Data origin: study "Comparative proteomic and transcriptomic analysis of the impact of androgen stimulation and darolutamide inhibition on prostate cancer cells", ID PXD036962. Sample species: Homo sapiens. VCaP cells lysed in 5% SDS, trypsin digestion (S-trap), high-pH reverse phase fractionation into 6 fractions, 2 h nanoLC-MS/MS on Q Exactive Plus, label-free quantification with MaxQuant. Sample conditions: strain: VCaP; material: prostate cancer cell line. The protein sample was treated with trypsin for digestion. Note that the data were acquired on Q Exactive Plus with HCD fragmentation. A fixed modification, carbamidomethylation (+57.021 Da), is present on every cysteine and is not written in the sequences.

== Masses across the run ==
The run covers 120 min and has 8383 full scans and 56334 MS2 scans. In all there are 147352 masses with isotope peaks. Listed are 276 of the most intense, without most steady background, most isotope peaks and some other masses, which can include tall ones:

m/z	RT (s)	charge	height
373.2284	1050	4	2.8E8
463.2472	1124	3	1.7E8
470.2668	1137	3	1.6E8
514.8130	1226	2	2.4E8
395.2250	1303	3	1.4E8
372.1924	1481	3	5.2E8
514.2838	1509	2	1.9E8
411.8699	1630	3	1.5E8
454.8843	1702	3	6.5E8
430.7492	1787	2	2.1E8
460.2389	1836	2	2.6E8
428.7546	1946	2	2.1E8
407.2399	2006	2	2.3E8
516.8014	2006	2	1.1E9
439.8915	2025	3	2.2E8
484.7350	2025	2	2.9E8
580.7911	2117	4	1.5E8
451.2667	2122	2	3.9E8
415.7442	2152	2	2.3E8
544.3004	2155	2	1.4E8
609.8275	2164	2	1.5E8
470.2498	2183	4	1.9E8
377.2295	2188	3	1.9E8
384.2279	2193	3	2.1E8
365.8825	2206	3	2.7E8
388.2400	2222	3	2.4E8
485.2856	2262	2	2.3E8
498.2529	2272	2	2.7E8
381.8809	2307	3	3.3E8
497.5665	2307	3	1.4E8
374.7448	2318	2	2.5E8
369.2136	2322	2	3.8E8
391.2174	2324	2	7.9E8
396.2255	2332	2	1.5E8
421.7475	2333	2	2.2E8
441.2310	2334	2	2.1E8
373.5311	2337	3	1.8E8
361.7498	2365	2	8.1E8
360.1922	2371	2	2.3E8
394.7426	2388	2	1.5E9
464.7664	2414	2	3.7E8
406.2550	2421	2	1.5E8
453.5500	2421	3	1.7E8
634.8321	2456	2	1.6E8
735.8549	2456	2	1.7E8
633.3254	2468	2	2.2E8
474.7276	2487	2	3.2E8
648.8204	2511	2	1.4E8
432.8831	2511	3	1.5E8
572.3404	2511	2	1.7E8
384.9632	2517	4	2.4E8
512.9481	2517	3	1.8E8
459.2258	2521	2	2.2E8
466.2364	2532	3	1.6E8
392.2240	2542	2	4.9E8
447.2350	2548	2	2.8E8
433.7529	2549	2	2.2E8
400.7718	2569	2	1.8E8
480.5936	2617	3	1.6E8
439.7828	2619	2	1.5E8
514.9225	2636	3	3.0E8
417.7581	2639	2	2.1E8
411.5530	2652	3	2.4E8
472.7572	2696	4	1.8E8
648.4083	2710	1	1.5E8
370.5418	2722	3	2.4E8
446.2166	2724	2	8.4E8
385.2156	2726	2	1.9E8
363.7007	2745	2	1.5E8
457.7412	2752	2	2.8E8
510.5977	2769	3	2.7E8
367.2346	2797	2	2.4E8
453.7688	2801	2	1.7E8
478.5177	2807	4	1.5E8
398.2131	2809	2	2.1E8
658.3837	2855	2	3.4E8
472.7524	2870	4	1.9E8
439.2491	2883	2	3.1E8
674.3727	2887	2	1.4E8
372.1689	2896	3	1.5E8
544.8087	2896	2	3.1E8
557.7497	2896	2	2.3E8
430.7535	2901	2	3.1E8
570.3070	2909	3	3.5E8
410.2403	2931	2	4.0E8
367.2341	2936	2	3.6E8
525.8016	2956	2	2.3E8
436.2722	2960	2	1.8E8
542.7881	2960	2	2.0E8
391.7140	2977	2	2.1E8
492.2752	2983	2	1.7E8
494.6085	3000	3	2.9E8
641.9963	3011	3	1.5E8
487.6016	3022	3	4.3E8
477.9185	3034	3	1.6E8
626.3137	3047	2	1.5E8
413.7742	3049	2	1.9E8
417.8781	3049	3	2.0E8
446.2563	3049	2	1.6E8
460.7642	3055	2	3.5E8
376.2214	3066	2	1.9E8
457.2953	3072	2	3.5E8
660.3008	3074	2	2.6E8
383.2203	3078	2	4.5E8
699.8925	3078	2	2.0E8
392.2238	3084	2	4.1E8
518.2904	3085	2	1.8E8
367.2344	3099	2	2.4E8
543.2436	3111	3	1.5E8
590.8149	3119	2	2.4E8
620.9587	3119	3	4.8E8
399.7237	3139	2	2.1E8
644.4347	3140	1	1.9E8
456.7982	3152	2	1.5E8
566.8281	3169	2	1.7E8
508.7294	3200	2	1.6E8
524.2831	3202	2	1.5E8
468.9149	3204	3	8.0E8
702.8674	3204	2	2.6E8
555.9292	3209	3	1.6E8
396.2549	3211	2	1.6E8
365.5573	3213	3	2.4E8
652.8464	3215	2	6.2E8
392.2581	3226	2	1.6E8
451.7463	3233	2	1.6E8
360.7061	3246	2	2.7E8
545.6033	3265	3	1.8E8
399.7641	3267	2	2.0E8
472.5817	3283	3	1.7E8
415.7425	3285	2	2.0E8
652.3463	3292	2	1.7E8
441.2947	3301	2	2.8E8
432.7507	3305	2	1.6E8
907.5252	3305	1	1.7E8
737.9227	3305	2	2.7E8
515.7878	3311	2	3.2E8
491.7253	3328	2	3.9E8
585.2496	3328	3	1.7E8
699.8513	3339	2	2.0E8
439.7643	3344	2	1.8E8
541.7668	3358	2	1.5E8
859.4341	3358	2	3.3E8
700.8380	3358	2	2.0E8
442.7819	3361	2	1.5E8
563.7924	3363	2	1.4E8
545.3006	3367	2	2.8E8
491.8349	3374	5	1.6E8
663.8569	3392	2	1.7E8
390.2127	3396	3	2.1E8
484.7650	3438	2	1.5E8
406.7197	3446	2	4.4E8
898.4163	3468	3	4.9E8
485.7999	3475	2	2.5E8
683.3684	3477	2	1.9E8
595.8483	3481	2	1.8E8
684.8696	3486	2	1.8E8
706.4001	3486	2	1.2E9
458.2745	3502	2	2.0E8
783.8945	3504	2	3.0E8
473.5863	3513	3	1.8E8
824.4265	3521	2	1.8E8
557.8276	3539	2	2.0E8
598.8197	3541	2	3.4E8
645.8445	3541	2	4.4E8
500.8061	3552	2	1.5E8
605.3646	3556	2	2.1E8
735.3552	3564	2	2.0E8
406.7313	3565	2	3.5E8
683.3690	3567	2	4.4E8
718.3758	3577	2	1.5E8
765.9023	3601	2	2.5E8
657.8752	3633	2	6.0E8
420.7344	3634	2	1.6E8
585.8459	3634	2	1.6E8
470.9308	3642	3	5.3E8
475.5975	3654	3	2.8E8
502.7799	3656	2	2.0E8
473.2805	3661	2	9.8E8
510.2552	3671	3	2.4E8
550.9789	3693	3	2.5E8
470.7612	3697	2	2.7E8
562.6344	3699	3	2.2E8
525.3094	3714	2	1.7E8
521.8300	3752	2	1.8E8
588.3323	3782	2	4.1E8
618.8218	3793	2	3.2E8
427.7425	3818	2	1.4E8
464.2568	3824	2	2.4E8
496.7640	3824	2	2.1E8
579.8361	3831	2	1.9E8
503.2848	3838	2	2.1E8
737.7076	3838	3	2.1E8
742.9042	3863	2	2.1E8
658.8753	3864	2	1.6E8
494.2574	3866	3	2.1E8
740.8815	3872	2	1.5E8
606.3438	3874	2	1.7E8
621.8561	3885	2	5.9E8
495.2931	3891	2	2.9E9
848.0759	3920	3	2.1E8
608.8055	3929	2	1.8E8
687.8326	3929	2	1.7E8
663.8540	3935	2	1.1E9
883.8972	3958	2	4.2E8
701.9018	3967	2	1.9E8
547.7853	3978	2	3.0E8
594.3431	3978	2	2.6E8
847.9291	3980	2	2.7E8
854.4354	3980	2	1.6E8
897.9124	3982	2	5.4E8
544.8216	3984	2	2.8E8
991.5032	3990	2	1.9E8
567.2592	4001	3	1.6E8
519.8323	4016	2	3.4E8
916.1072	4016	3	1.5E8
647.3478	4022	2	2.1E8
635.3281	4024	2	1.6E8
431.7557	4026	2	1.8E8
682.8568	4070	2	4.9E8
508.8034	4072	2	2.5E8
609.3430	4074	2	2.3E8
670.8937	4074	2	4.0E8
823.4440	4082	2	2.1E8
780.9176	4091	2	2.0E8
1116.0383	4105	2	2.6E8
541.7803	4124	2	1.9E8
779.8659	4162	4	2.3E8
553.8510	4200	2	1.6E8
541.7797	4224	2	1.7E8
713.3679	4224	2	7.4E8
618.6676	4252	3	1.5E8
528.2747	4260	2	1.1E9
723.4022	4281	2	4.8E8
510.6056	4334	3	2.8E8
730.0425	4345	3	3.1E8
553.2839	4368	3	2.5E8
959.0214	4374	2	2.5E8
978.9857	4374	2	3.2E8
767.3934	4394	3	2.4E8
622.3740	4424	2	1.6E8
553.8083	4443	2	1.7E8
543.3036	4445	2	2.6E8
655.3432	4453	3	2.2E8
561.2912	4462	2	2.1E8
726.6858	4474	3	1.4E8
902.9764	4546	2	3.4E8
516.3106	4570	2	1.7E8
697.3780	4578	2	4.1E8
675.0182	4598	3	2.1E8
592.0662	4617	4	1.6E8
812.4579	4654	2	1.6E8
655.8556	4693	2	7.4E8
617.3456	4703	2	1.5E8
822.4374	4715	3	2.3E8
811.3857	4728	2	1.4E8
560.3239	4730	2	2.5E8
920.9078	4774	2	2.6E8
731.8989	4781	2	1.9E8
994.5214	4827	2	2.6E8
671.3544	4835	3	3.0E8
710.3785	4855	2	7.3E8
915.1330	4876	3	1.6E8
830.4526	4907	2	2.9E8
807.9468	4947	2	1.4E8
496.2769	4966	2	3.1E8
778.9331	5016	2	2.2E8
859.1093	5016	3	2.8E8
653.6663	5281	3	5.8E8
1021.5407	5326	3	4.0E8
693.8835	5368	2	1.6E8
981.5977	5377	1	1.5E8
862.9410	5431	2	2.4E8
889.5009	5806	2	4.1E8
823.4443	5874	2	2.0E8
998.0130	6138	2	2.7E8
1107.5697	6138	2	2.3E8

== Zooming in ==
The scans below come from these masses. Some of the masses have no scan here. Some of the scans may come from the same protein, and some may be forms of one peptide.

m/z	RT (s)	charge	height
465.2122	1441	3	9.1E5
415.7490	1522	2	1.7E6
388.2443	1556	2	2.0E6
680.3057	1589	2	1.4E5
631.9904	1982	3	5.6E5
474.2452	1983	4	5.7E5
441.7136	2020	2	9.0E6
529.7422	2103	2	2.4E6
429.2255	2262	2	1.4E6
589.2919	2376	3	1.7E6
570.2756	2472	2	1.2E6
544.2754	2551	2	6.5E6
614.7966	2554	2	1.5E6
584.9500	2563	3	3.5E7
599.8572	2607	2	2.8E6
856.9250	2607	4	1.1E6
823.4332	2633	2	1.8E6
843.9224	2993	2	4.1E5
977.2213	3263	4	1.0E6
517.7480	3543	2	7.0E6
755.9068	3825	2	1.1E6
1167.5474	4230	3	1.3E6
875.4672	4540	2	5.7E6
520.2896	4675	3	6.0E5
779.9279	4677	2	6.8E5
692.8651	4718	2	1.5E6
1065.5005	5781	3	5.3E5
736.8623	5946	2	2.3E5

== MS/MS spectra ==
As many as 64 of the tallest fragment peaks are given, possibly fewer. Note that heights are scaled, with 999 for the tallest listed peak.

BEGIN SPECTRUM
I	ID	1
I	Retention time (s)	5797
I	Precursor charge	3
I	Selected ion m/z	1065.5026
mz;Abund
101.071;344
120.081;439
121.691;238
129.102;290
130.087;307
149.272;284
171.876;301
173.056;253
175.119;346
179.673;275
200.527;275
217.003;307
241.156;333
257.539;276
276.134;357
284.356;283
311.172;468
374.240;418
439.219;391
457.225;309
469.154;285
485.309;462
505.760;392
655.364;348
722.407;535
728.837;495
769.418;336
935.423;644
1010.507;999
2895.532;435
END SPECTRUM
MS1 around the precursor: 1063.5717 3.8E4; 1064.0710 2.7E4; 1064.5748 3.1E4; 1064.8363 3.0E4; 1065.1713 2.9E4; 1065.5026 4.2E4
Proposed sequence: none found

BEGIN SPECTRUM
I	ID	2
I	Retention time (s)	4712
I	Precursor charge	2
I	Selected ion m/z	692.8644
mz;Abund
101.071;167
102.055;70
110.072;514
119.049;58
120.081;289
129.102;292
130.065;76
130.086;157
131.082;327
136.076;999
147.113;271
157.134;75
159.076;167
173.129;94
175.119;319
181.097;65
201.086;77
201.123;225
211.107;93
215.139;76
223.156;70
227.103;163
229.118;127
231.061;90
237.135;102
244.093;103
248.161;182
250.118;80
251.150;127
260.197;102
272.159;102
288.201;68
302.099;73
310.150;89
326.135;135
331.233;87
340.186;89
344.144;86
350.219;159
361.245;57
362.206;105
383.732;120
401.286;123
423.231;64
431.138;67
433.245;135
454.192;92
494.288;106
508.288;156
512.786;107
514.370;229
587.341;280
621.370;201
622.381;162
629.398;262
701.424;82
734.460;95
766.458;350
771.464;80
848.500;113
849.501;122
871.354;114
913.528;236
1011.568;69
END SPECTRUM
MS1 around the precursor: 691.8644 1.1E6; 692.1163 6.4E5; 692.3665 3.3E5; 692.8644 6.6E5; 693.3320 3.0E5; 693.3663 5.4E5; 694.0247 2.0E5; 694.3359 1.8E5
Proposed sequence: (+27.99)-LSDQFHDILIR [0.75]; alternatively LS(+27.99)DQFHDILIR [0.10]; alternatively anything else [0.15]
Localization is not certain.
Annotation under the best match: 101.07 is imm(Q), 110.07 is imm(H), 120.08 is imm(F), 175.12 is y1, 201.12 is a2, 211.11 is b2-H2O, 229.12 is b2, 288.20 is y2, 326.14 is b3-H2O, 344.14 is b3, 383.73 is y6(2+), 401.29 is y3, 454.19 is b4-H2O, 512.79 is y8-NH3(2+), 514.37 is y4, 629.40 is y5, 766.46 is y6, 871.35 is b7, 913.53 is y7

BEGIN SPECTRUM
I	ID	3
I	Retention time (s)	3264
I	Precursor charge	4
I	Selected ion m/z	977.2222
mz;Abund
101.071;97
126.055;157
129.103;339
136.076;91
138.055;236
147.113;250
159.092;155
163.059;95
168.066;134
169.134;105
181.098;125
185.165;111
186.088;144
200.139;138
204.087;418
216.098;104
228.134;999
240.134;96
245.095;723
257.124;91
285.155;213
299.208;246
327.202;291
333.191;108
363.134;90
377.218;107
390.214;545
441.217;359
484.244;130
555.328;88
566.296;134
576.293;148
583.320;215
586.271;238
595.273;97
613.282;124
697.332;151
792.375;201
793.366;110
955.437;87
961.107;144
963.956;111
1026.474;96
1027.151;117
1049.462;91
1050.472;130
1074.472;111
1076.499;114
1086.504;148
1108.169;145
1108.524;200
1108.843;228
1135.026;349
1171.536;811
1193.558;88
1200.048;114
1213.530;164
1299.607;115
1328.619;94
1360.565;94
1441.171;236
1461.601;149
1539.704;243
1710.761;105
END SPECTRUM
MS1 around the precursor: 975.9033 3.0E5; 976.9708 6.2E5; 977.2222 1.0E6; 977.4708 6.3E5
Proposed sequence: GGLVGQAPM(+15.99)PVPEEKEPASSPWASGEKPPAGSEQDGWK at M+2 [0.90]
Annotation: 101.07 is imm(Q), 129.10 is y1-H2O, 147.11 is y1, 159.09 is imm(W), 186.09 is int. GQ, 200.14 is a3, 216.10 is int. ASG, 228.13 is b3, 245.10 is int. PM(+15.99), 257.12 is int. GQA, 285.16 is int. VGQ, 299.21 is a4, 327.20 is b4, 333.19 is y2, 390.21 is y3, 441.22 is int. PM(+15.99)PV, 555.33 is a7, 566.30 is b7-NH3, 583.32 is b7, 586.27 is y11(2+), 613.28 is int. PEEKE, 955.44 is y18-NH3(2+), 961.11 is y27(3+), 963.96 is y18(2+), 1026.47 is y29(3+), 1074.47 is y10, 1086.50 is y21(2+), 1135.03 is y22(2+), 1171.54 is y11, 1441.17 is y27(2+)

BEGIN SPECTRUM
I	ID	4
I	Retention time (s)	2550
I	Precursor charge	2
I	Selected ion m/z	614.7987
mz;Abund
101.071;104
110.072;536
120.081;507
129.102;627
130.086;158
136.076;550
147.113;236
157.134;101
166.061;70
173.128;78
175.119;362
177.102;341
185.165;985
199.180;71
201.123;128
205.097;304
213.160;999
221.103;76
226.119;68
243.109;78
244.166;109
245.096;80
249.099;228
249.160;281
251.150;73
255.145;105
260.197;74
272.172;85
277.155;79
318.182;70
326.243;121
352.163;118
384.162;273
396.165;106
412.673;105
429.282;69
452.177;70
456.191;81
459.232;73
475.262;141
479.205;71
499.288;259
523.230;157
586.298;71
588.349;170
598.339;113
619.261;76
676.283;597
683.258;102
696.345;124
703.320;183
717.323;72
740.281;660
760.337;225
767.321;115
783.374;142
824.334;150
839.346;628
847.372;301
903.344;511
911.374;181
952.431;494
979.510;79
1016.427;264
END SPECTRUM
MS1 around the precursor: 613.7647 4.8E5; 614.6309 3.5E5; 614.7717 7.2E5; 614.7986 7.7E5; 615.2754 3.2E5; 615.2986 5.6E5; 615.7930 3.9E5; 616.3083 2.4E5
Proposed sequence: LVIYGGM(+15.99)SGCR [0.90]
Annotation: 136.08 is imm(Y), 175.12 is y1, 185.17 is a2, 213.16 is b2, 326.24 is b3, 452.18 is y8(2+), 479.21 is y4, 619.26 is y6-CH4SO, 676.28 is y7-CH4SO, 683.26 is y6, 740.28 is y7, 839.35 is y8-CH4SO, 903.34 is y8, 952.43 is y9-CH4SO, 1016.43 is y9
Likely interfering peptide: GFLSGPM(+15.99)GSGM(+15.99)R, charge 2, m/z 614.78; its peaks: 205.10 is b2, 318.18 is b3, 523.23 is y5, 767.32 is y7, 824.33 is y8, 911.37 is y9

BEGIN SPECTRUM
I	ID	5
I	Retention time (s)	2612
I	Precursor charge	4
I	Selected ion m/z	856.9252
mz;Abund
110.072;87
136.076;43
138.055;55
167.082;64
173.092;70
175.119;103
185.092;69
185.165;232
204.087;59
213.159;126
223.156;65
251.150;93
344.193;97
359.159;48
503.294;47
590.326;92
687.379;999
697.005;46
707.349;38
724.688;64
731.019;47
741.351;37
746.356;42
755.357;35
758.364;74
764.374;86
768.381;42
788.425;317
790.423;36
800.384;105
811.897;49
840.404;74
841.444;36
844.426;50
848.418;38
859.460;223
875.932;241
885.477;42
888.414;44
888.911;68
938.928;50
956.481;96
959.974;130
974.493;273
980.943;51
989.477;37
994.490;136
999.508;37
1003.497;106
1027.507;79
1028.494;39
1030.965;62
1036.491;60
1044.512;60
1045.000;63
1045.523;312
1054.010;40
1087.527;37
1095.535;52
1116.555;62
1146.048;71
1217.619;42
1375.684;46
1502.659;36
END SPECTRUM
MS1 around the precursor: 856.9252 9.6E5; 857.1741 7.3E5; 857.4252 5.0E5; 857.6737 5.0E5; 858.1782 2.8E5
Proposed sequence: VLSDSRPAM(+15.99)APGSSHLGAPASTTTAADATPSGSLAR [0.98]
Annotation: 110.07 is imm(H), 167.08 is int. PS-H2O, 173.09 is int. TA, 175.12 is y1, 185.09 is int. PS, 185.17 is a2, 213.16 is b2, 223.16 is int. HL-CO, 251.15 is int. HL, 344.19 is y7(2+), 503.29 is y5, 590.33 is y6, 687.38 is y7, 746.36 is b15-H2O(2+), 755.36 is b15(2+), 788.43 is y8, 811.90 is b16(2+), 840.40 is b17(2+), 841.44 is y9-H2O, 859.46 is y9, 875.93 is b18(2+), 956.48 is y10-H2O, 959.97 is b20(2+), 974.49 is y10, 994.49 is b21-H2O(2+), 1003.50 is b21(2+), 1028.49 is y11-NH3, 1044.51 is b10, 1045.00 is b22-H2O(2+), 1045.52 is y11, 1054.01 is b22(2+), 1095.54 is b23-H2O(2+), 1116.56 is y12, 1146.05 is b24-H2O(2+), 1217.62 is y13

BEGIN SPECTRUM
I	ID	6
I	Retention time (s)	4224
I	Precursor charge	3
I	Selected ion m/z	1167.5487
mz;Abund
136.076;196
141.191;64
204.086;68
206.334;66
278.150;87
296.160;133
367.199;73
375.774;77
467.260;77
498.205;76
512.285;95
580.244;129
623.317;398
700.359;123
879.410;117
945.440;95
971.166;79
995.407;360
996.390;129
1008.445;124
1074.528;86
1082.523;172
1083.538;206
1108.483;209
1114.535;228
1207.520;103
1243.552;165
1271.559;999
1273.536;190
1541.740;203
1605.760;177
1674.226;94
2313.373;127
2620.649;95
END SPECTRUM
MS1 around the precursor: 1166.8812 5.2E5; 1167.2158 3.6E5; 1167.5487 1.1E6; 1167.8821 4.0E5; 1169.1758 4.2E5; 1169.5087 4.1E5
Proposed sequence: RSESYQEDIYPPTAGAQPSLTAQEWLSGM(+15.99)NR at M+2 [0.60]; alternatively anything else [0.40]
Annotation: 136.08 is imm(Y), 278.15 is int. PPT-H2O, 296.16 is int. PPT, 498.21 is b8(2+), 580.24 is y5, 879.41 is y7, 995.41 is b8, 1008.45 is y8, 1108.48 is b9, 1114.54 is y21(2+), 1243.55 is a10, 1271.56 is b10, 1605.76 is y14

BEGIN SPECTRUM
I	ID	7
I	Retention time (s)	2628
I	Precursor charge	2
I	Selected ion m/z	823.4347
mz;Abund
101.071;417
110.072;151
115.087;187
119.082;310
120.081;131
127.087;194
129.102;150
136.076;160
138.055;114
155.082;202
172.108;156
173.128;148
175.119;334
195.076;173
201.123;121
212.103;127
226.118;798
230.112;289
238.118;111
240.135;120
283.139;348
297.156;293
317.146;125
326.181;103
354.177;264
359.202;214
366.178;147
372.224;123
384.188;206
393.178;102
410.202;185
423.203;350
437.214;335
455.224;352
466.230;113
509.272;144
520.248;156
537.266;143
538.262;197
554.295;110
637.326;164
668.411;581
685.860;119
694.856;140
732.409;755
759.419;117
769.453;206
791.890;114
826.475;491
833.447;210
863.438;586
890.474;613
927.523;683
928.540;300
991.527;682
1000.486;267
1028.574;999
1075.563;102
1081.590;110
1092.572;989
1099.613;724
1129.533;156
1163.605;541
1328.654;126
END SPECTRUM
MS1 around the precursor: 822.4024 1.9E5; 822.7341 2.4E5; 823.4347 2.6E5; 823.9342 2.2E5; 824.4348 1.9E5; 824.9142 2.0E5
Proposed sequence: VTGPQATTGTPLVTM(+15.99)R [0.99]
Annotation: 101.07 is imm(Q), 173.13 is a2, 175.12 is y1, 201.12 is b2, 240.14 is b3-H2O, 283.14 is int. GPQ, 297.16 is int. PQA, 354.18 is int. GPQA, 359.20 is y3-CH4SO, 384.19 is int. TGPQ, 423.20 is y3, 466.23 is b5-NH3, 537.27 is b6-NH3, 554.30 is b6, 637.33 is b7-H2O, 668.41 is y6-CH4SO, 685.86 is y13-H2O(2+), 694.86 is y13(2+), 732.41 is y6, 769.45 is y7-CH4SO, 826.48 is y8-CH4SO, 833.45 is y7, 890.47 is y8, 927.52 is y9-CH4SO, 991.53 is y9, 1028.57 is y10-CH4SO, 1075.56 is y10-NH3, 1092.57 is y10, 1099.61 is y11-CH4SO, 1163.61 is y11

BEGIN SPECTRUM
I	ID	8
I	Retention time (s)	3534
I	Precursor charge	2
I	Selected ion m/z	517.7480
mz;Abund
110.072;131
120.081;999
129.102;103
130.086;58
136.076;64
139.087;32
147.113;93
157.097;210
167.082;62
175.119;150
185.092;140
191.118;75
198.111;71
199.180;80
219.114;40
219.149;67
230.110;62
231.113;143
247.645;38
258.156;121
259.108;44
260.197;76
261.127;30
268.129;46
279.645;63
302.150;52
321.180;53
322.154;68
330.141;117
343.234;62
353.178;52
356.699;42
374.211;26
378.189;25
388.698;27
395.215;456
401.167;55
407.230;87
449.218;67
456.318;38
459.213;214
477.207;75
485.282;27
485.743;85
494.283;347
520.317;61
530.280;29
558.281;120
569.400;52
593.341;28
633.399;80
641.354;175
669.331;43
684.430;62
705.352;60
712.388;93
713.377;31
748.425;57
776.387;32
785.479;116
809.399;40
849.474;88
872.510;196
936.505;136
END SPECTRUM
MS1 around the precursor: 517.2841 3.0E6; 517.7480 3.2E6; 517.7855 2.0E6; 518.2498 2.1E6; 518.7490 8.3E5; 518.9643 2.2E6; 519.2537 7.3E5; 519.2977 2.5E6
Proposed sequence: (-17.03)-QFAFVHM(+15.99)R [0.99]
Annotation: 110.07 is imm(H), 120.08 is imm(F), 175.12 is y1, 231.11 is a2, 247.65 is y4-CH4SO(2+), 258.16 is y2-CH4SO, 259.11 is b2, 279.65 is y4(2+), 302.15 is a3, 321.18 is y5-CH4SO(2+), 322.15 is y2, 330.14 is b3, 353.18 is y5(2+), 356.70 is y6-CH4SO(2+), 388.70 is y6(2+), 395.22 is y3-CH4SO, 459.21 is y3, 494.28 is y4-CH4SO, 558.28 is y4, 641.35 is y5-CH4SO, 705.35 is y5, 712.39 is y6-CH4SO, 776.39 is y6

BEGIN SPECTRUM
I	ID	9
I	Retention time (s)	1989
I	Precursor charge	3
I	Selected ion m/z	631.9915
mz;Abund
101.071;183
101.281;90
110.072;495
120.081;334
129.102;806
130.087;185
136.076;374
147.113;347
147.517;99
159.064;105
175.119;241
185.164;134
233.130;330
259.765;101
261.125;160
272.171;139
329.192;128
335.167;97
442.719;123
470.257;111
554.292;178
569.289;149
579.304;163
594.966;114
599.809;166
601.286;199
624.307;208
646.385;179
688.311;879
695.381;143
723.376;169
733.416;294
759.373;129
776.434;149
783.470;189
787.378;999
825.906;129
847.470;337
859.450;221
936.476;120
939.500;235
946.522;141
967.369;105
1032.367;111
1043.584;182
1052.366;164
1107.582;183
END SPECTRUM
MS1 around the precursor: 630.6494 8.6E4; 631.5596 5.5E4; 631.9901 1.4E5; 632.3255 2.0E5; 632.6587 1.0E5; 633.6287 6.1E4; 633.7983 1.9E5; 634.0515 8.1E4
Proposed sequence: RPM(+15.99)ASEVPYASGM(+15.99)PIKK [0.90]
Annotation: 129.10 is y1-H2O, 130.09 is y1-NH3, 136.08 is imm(Y), 147.11 is y1, 442.72 is b8(2+), 554.29 is y10(2+), 624.31 is b6-CH4SO, 688.31 is b6, 723.38 is b7-CH4SO, 776.43 is y7, 783.47 is y8-CH4SO, 787.38 is b7, 847.47 is y8, 1043.58 is y10-CH4SO, 1107.58 is y10

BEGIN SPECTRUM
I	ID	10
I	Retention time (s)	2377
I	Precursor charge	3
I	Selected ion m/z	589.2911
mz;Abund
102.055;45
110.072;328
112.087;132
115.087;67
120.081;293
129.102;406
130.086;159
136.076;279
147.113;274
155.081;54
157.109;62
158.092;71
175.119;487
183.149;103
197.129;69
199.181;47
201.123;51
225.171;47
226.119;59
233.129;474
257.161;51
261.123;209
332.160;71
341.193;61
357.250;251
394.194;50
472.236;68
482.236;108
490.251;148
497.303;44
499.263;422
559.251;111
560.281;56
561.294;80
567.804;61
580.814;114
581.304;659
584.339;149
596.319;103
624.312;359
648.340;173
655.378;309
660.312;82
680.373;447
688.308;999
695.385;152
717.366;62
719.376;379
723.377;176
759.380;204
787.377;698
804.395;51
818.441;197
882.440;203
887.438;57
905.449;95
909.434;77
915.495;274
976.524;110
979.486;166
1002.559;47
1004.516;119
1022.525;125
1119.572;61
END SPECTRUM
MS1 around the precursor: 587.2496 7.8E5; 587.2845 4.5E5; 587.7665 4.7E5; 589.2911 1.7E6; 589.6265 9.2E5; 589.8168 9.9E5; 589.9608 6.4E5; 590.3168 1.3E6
Against scan 9, this peptide measures about 128.10 Da lighter. Recurring here: that scan's b6, b7 and y1. Shifted by that mass, divided by the ion's charge: that scan's y7 to 648.34 (y6 here), y8 to 719.38 (y7 here), y10 to 979.49 (y9 here), y10(2+) to 490.25 (y9(2+) here).
Proposed sequence: RPM(+15.99)ASEVPYASGM(+15.99)PIK [0.99]
Annotation: 102.06 is imm(E), 112.09 is imm(R-NH3), 129.10 is y1-H2O, 130.09 is y1-NH3, 136.08 is imm(Y), 147.11 is y1, 332.16 is int. PYA, 357.25 is y3, 394.19 is b7(2+), 472.24 is b4, 490.25 is y9(2+), 584.34 is y6-CH4SO, 624.31 is b6-CH4SO, 648.34 is y6, 655.38 is y7-CH4SO, 660.31 is a6, 688.31 is b6, 719.38 is y7, 723.38 is b7-CH4SO, 759.38 is a7, 787.38 is b7, 818.44 is y8-CH4SO, 882.44 is y8, 915.50 is y9-CH4SO, 979.49 is y9
Likely interfering peptide: RLNDFASTVR, charge 2, m/z 589.82; its peaks: 175.12 is y1, 499.26 is b4, 680.37 is y6, 717.37 is b6, 804.40 is b7, 905.45 is b8, 1004.52 is b9, 1022.53 is y9

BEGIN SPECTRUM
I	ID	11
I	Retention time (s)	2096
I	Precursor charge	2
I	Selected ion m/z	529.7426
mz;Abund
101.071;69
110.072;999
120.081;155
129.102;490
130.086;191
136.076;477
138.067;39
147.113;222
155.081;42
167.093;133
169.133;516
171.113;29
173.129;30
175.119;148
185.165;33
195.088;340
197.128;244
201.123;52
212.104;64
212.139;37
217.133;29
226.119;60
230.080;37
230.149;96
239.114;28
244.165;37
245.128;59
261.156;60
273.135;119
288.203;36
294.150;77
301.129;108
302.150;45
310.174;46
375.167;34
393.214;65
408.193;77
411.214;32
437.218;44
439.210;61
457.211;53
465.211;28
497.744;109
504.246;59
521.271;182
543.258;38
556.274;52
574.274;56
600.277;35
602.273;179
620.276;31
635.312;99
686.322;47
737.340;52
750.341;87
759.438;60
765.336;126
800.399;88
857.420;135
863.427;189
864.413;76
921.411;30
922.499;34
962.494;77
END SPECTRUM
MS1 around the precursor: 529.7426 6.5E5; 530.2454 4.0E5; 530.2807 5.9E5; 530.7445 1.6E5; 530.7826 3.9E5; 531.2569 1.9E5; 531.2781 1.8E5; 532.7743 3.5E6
Proposed sequence: HGPFYYM(+15.99)K [0.99]
Annotation: 110.07 is imm(H), 120.08 is imm(F), 129.10 is y1-H2O, 130.09 is y1-NH3, 136.08 is imm(Y), 147.11 is y1, 155.08 is int. GP, 167.09 is a2, 195.09 is b2, 217.13 is int. PF-CO, 230.15 is y2-CH4SO, 245.13 is int. PF, 294.15 is y2, 302.15 is int. GPF, 393.21 is y3-CH4SO, 408.19 is int. PFY, 411.21 is a4, 439.21 is b4, 457.21 is y3, 465.21 is int. GPFY, 497.74 is prec-CH4SO(2+), 556.27 is y4-CH4SO, 574.27 is a5, 602.27 is b5, 620.28 is y4, 737.34 is a6, 765.34 is b6, 800.40 is y6-CH4SO, 857.42 is y7-CH4SO, 921.41 is y7

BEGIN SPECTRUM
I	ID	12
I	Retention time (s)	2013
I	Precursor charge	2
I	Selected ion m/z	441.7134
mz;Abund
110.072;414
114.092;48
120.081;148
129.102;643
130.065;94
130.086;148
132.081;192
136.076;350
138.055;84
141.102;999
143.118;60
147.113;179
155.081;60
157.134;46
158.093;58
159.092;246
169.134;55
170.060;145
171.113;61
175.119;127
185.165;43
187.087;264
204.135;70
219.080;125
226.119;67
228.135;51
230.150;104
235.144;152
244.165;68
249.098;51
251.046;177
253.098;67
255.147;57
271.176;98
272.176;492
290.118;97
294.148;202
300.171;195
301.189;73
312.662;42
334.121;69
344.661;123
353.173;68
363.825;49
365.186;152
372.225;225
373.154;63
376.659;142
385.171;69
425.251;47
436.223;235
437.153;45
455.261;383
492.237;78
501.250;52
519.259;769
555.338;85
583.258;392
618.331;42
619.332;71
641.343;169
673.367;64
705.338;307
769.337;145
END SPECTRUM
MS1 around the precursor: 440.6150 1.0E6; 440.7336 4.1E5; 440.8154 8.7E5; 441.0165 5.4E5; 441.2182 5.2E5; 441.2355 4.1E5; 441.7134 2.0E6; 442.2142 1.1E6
Proposed sequence: LWM(+15.99)AAM(+15.99)K [0.99]
Annotation: 129.10 is y1-H2O, 130.09 is y1-NH3, 147.11 is y1, 159.09 is imm(W), 230.15 is y2-CH4SO, 272.18 is a2, 290.12 is int. M(+15.99)AA, 294.15 is y2, 300.17 is b2, 301.19 is y3-CH4SO, 353.17 is y6-CH4SO(2+), 365.19 is y3, 372.23 is y4-CH4SO, 376.66 is y6-NH3(2+), 385.17 is y6(2+), 436.22 is y4, 437.15 is int. M(+15.99)AAM(+15.99), 519.26 is y5-CH4SO, 583.26 is y5, 705.34 is y6-CH4SO, 769.34 is y6

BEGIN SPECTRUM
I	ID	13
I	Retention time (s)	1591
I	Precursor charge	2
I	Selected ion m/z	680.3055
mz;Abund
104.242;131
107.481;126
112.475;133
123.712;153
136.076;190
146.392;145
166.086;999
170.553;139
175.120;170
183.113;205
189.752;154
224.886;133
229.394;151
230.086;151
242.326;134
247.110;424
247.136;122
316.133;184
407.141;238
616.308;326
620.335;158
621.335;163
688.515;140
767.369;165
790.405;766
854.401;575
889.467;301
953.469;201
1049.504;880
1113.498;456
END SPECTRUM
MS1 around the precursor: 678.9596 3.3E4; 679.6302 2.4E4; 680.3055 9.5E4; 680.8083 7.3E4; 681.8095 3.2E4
Proposed sequence: VM(+15.99)CVSM(+15.99)GSTTVR [0.99]
Annotation: 175.12 is y1, 183.11 is b2-CH4SO, 247.11 is b2, 407.14 is b3, 620.34 is y6, 767.37 is y7, 790.41 is y8-CH4SO, 854.40 is y8, 889.47 is y9-CH4SO, 953.47 is y9, 1049.50 is y10-CH4SO, 1113.50 is y10

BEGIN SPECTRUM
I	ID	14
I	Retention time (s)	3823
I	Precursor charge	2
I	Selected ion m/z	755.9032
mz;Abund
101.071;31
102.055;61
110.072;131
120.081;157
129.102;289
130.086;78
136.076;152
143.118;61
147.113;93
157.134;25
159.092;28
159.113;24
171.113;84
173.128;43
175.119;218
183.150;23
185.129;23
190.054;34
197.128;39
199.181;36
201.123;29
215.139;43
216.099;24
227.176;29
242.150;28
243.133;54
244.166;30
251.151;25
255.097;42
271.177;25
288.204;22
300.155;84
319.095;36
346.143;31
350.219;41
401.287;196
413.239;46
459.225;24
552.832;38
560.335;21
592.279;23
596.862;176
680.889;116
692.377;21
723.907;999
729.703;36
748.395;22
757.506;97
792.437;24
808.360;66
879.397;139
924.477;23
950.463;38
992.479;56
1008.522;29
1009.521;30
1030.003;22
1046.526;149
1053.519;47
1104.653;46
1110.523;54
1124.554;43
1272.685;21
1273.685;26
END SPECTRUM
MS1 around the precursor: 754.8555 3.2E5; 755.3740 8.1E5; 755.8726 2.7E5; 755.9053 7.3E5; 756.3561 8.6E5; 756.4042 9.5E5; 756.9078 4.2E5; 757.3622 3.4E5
Proposed sequence: (+42.01)-M(+15.99)EAPLRPAADILR [0.98]
Annotation: 102.06 is imm(E), 175.12 is y1, 190.05 is b1, 255.10 is b2-CH4SO, 271.18 is y2-NH3, 288.20 is y2, 319.10 is b2, 401.29 is y3, 552.83 is y10-NH3(2+), 596.86 is y11(2+), 692.38 is b6-CH4SO, 723.91 is prec-CH4SO(2+), 1046.53 is b10-CH4SO, 1104.65 is y10-NH3, 1110.52 is b10

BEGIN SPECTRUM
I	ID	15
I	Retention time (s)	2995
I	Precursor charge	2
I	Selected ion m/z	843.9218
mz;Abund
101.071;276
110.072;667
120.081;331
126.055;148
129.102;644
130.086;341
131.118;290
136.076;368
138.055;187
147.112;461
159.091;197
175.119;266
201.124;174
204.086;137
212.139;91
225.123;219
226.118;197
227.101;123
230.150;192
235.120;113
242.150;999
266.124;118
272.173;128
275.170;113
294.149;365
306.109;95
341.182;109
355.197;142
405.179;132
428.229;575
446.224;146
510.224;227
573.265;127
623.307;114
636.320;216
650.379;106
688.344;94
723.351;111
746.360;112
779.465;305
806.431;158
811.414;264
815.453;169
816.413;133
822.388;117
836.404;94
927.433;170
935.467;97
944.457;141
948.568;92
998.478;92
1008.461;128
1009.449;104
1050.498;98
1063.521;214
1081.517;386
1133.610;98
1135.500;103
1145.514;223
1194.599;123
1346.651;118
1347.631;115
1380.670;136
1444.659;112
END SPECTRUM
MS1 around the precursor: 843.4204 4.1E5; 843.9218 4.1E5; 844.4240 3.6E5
Proposed sequence: LQWLHQQELSEM(+15.99)K at M+1 [0.99]
Annotation: 101.07 is imm(Q), 110.07 is imm(H), 129.10 is y1-H2O, 130.09 is y1-NH3, 147.11 is y1, 159.09 is imm(W), 225.12 is b2-NH3, 230.15 is y2-CH4SO, 242.15 is b2, 294.15 is y2, 405.18 is y3-H2O, 428.23 is b3, 446.22 is y4-CH4SO, 510.22 is y4, 573.27 is y9(2+), 623.31 is y5, 688.34 is b11-NH3(2+), 806.43 is b6, 811.41 is prec-CH4SO(2+), 816.41 is y7-CH4SO, 1008.46 is y8, 1063.52 is b8, 1145.51 is y9

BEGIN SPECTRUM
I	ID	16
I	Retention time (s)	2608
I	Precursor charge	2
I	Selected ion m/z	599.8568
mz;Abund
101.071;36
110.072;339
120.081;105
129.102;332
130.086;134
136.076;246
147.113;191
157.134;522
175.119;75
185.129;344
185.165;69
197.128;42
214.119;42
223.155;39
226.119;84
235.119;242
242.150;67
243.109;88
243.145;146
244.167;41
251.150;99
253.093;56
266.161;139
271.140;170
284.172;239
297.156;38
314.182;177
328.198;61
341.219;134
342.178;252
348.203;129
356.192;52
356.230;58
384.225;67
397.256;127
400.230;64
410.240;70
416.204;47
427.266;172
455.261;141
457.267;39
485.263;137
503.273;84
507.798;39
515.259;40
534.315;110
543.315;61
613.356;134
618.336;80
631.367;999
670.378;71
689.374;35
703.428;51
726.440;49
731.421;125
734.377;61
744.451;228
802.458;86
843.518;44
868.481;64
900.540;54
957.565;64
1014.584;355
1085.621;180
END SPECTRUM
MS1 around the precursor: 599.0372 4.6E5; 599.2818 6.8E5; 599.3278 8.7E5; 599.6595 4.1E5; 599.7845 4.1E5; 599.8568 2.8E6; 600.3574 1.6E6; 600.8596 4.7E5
Proposed sequence: LAGKELRFHK [0.70]; alternatively anything else [0.30]
Annotation: 110.07 is imm(H), 120.08 is imm(F), 129.10 is y1-H2O, 130.09 is y1-NH3, 147.11 is y1, 157.13 is a2, 185.13 is b2, 242.15 is b3, 266.16 is y2-H2O, 284.17 is y2, 507.80 is y8(2+), 543.32 is y9(2+), 957.57 is y7, 1014.58 is y8, 1085.62 is y9

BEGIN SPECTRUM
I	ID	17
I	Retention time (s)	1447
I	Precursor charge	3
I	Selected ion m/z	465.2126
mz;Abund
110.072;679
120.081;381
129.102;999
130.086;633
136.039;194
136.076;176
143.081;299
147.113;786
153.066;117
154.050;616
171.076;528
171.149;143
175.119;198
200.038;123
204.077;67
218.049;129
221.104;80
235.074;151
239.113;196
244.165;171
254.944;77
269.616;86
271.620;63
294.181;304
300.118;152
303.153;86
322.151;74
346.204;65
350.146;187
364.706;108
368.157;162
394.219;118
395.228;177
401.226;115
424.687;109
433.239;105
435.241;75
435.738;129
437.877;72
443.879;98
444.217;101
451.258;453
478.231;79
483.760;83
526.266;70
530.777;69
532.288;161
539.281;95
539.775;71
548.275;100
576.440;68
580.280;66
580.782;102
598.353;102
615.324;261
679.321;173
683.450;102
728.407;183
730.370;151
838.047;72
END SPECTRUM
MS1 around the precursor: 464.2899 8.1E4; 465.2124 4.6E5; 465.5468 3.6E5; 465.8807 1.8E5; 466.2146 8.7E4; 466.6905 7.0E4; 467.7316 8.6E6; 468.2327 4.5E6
Proposed sequence: SM(+15.99)ETHIM(+15.99)HTFK [0.99]
Annotation: 110.07 is imm(H), 120.08 is imm(F), 129.10 is y1-H2O, 130.09 is y1-NH3, 147.11 is y1, 171.08 is b2-CH4SO, 235.07 is b2, 294.18 is y2, 300.12 is b3-CH4SO, 350.15 is int. ETH-H2O, 368.16 is int. ETH, 395.23 is y3, 443.88 is prec-CH4SO(3+), 444.22 is prec-CH4SO(3+)+i, 532.29 is y4, 580.28 is y9(2+), 615.32 is y5-CH4SO, 679.32 is y5, 728.41 is y6-CH4SO

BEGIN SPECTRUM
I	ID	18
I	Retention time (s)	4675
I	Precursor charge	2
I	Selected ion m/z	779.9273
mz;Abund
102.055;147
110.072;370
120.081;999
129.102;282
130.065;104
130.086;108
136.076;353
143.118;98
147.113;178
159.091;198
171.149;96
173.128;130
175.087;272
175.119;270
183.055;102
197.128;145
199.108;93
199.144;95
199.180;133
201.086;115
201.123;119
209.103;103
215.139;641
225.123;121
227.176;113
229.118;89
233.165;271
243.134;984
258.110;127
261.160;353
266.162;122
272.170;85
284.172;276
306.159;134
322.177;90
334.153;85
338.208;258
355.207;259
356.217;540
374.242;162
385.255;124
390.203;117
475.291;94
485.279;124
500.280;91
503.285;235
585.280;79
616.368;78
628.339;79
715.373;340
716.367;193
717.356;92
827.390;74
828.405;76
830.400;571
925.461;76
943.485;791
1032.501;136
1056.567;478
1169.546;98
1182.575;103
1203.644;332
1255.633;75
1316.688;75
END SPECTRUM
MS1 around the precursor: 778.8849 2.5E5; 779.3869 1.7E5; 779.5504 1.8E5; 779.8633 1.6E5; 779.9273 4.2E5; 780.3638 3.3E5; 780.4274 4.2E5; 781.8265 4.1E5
Proposed sequence: ELLFLLDSSSVAHK [0.99]
Annotation: 102.06 is a1, 110.07 is imm(H), 120.08 is imm(F), 129.10 is y1-H2O, 130.09 is y1-NH3, 147.11 is y1, 199.18 is int. LL-CO, 201.12 is int. LD-CO, 209.10 is int. AH, 215.14 is a2, 225.12 is b2-H2O, 227.18 is int. LL, 229.12 is int. LD, 233.17 is int. LF-CO, 243.13 is b2, 261.16 is int. LF, 266.16 is y2-H2O, 284.17 is y2, 338.21 is b3-H2O, 355.21 is y3, 356.22 is b3, 374.24 is int. LLF, 475.29 is a4, 485.28 is b4-H2O, 503.29 is b4, 616.37 is b5, 628.34 is y6, 715.37 is y7, 830.40 is y8, 943.49 is y9, 1056.57 is y10, 1203.64 is y11

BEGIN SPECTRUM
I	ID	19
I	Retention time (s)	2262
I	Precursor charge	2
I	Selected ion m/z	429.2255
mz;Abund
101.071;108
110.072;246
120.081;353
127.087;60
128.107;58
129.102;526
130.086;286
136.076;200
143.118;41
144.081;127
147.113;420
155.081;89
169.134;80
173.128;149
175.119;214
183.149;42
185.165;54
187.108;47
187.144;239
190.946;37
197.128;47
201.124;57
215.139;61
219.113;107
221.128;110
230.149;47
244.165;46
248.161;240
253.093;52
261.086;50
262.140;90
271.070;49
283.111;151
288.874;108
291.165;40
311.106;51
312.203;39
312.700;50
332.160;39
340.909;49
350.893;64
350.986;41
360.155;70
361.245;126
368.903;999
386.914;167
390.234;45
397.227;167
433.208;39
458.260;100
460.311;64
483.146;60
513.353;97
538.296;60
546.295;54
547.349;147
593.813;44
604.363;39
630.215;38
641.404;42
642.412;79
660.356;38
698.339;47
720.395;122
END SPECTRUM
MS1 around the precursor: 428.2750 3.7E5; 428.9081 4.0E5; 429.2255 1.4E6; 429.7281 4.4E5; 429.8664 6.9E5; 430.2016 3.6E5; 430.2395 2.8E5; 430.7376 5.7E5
Proposed sequence: M(+15.99)YSVLTK [0.99]
Annotation: 129.10 is y1-H2O, 130.09 is y1-NH3, 136.08 is imm(Y), 147.11 is y1, 230.15 is y2-H2O, 248.16 is y2, 283.11 is a2, 311.11 is b2, 361.25 is y3, 397.23 is prec-CH4SO(2+), 433.21 is b4-CH4SO, 460.31 is y4, 546.30 is b5-CH4SO, 547.35 is y5

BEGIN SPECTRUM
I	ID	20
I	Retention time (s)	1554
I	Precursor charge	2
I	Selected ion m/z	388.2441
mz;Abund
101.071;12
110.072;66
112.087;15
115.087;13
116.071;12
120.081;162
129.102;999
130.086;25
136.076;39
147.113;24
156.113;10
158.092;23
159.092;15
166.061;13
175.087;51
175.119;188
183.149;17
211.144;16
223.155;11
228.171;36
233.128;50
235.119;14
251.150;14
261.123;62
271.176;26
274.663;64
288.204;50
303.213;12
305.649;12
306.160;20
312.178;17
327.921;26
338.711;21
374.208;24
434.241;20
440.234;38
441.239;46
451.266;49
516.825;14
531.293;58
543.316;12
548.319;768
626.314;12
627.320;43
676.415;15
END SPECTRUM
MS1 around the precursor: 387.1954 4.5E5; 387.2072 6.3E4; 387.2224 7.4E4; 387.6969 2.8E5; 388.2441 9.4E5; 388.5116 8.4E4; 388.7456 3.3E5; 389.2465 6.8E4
Proposed sequence: unassigned

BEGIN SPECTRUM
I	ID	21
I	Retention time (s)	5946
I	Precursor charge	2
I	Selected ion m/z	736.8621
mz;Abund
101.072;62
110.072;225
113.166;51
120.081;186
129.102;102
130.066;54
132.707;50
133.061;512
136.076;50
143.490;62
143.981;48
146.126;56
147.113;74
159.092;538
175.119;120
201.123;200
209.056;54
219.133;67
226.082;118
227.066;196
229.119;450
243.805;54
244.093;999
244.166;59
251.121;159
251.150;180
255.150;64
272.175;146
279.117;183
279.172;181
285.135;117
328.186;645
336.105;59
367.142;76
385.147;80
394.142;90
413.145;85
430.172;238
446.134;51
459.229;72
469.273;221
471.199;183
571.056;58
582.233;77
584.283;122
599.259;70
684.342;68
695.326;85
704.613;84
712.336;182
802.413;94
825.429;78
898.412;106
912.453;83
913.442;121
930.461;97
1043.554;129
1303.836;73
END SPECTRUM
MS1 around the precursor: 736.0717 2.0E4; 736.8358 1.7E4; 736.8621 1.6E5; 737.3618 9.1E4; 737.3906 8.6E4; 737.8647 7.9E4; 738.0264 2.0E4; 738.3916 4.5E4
Proposed sequence: DQWLQDAFHISL [0.99]
Annotation: 101.07 is imm(Q), 110.07 is imm(H), 120.08 is imm(F), 159.09 is imm(W), 201.12 is y2-H2O, 219.13 is y2, 226.08 is b2-H2O, 227.07 is b2-NH3, 244.09 is b2, 251.15 is int. HI, 285.14 is int. FH, 413.15 is b3-NH3, 430.17 is b3, 469.27 is y4, 471.20 is int. DAFH, 802.41 is y7, 912.45 is y8-H2O, 913.44 is y8-NH3, 930.46 is y8, 1043.55 is y9

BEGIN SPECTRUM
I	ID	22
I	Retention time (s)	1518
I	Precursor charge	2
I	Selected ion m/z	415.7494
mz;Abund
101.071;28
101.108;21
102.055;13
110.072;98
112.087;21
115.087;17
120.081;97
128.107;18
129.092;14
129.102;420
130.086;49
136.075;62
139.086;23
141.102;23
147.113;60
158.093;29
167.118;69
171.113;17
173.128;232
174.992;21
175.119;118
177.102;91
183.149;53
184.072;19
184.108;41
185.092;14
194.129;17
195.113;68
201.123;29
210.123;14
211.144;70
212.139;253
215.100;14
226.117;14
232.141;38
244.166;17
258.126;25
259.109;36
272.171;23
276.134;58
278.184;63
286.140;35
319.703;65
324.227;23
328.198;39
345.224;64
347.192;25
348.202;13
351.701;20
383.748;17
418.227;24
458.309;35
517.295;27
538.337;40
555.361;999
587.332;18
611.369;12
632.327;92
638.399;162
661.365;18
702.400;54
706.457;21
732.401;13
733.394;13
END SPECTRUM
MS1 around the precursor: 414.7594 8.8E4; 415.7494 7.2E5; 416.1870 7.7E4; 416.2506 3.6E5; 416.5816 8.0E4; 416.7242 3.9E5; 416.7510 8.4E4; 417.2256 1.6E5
Proposed sequence: KM(+15.99)PIIGR [0.99]
Annotation: 101.11 is a1, 112.09 is imm(R-NH3), 158.09 is y1-NH3, 175.12 is y1, 212.14 is b2-CH4SO, 232.14 is y2, 258.13 is b2-H2O, 259.11 is b2-NH3, 276.13 is b2, 278.18 is y5(2+), 319.70 is y6-CH4SO(2+), 324.23 is int. PII, 328.20 is y3-NH3, 345.22 is y3, 351.70 is y6(2+), 383.75 is prec-CH4SO(2+), 458.31 is y4, 538.34 is y5-NH3, 555.36 is y5, 638.40 is y6-CH4SO, 702.40 is y6

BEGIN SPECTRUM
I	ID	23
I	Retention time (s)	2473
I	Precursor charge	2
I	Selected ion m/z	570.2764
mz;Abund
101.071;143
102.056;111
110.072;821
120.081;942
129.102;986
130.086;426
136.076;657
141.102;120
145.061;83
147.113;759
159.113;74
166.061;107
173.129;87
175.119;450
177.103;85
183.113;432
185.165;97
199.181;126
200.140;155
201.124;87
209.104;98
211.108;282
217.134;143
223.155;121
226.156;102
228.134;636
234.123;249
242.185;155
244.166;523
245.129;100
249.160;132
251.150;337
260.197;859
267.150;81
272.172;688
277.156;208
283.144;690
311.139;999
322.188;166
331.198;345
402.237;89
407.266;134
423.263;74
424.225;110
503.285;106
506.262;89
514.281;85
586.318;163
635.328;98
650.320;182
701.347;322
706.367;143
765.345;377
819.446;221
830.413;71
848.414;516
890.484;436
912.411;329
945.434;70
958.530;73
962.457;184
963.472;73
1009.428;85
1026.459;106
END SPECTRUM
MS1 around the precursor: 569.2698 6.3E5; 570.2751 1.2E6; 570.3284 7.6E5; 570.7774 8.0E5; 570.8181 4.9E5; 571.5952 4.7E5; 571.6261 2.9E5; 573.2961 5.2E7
Proposed sequence: LNFDM(+15.99)TASPK [0.99]
Annotation: 120.08 is imm(F), 129.10 is y1-H2O, 130.09 is y1-NH3, 147.11 is y1, 200.14 is a2, 211.11 is b2-NH3, 226.16 is y2-H2O, 228.13 is b2, 244.17 is y2, 331.20 is y3, 402.24 is y4, 503.29 is y5, 586.32 is y6-CH4SO, 650.32 is y6, 701.35 is y7-CH4SO, 765.35 is y7, 848.41 is y8-CH4SO, 912.41 is y8, 962.46 is y9-CH4SO, 1009.43 is y9-NH3, 1026.46 is y9
Likely interfering peptide: LHALAGFQQR, charge 2, m/z 570.82; its peaks: 175.12 is y1, 251.15 is b2, 322.19 is b3, 635.33 is y5, 706.37 is y6, 819.45 is y7, 890.48 is y8

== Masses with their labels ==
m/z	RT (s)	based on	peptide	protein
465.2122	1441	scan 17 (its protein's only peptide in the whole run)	SM(+15.99)ETHIM(+15.99)HTFK	RFK (rests on one peptide)
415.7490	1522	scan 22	KM(+15.99)PIIGR	SGPL1
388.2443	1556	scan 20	unknown	-
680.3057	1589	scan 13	VM(+15.99)CVSM(+15.99)GSTTVR	PTPRF
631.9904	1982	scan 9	RPM(+15.99)ASEVPYASGM(+15.99)PIKK	PIP5K1A (or a close relative)
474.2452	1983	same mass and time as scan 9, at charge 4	RPM(+15.99)ASEVPYASGM(+15.99)PIKK	PIP5K1A (or a close relative)
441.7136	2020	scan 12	LWM(+15.99)AAM(+15.99)K	GSTO1
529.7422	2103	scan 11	HGPFYYM(+15.99)K	ZMYND8
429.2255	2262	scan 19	M(+15.99)YSVLTK	RAB3GAP1
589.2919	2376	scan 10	RPM(+15.99)ASEVPYASGM(+15.99)PIK	PIP5K1A (or a close relative)
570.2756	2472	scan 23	LNFDM(+15.99)TASPK	ZMYND8
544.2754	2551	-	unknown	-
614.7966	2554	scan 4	LVIYGGM(+15.99)SGCR	HCFC1
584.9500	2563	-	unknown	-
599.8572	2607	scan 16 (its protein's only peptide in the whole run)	LAGKELRFHK (uncertain)	LIX1L, if the peptide is right (rests on one peptide)
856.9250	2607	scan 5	VLSDSRPAM(+15.99)APGSSHLGAPASTTTAADATPSGSLAR	CORO1B
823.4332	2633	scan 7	VTGPQATTGTPLVTM(+15.99)R	HCFC1
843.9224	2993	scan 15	LQWLHQQELSEM(+15.99)K at M+1	ZMYND8
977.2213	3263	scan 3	GGLVGQAPM(+15.99)PVPEEKEPASSPWASGEKPPAGSEQDGWK at M+2	DIDO1
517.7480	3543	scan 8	(-17.03)-QFAFVHM(+15.99)R	RBM14
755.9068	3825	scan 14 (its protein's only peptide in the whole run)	(+42.01)-M(+15.99)EAPLRPAADILR	MAP4K5 (rests on one peptide)
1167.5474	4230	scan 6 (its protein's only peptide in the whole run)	RSESYQEDIYPPTAGAQPSLTAQEWLSGM(+15.99)NR at M+2 (uncertain)	CORO2A, if the peptide is right (rests on one peptide)
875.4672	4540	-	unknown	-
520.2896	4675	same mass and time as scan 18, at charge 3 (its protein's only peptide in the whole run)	ELLFLLDSSSVAHK	VWA5B2 (rests on one peptide)
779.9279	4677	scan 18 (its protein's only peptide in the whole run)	ELLFLLDSSSVAHK	VWA5B2 (rests on one peptide)
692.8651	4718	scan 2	(+27.99)-LSDQFHDILIR (site uncertain)	PDCD6
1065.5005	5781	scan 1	unknown	-
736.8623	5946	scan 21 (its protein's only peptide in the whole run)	DQWLQDAFHISL	FAM89B (rests on one peptide)

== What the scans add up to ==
- Scans 4 and 7: 2 peptides of Host cell factor 1 (HCFC1, P51610). These scans cover residues 218-228 and 489-504 of its 2035 residues.
- Scans 9 and 10: 2 peptides of Isoform 2 of Phosphatidylinositol 4-phosphate 5-kinase type-1 alpha (PIP5K1A, Q99755-2). These scans cover residues 34-50 of its 500 residues. Each could also come from a close relative.
- Scans 11, 15 and 23: 3 peptides of MYND-type zinc finger-containing chromatin reader ZMYND8 (ZMYND8, Q9ULU4). These scans cover residues 63-70, 399-408 and 970-982 of its 1186 residues.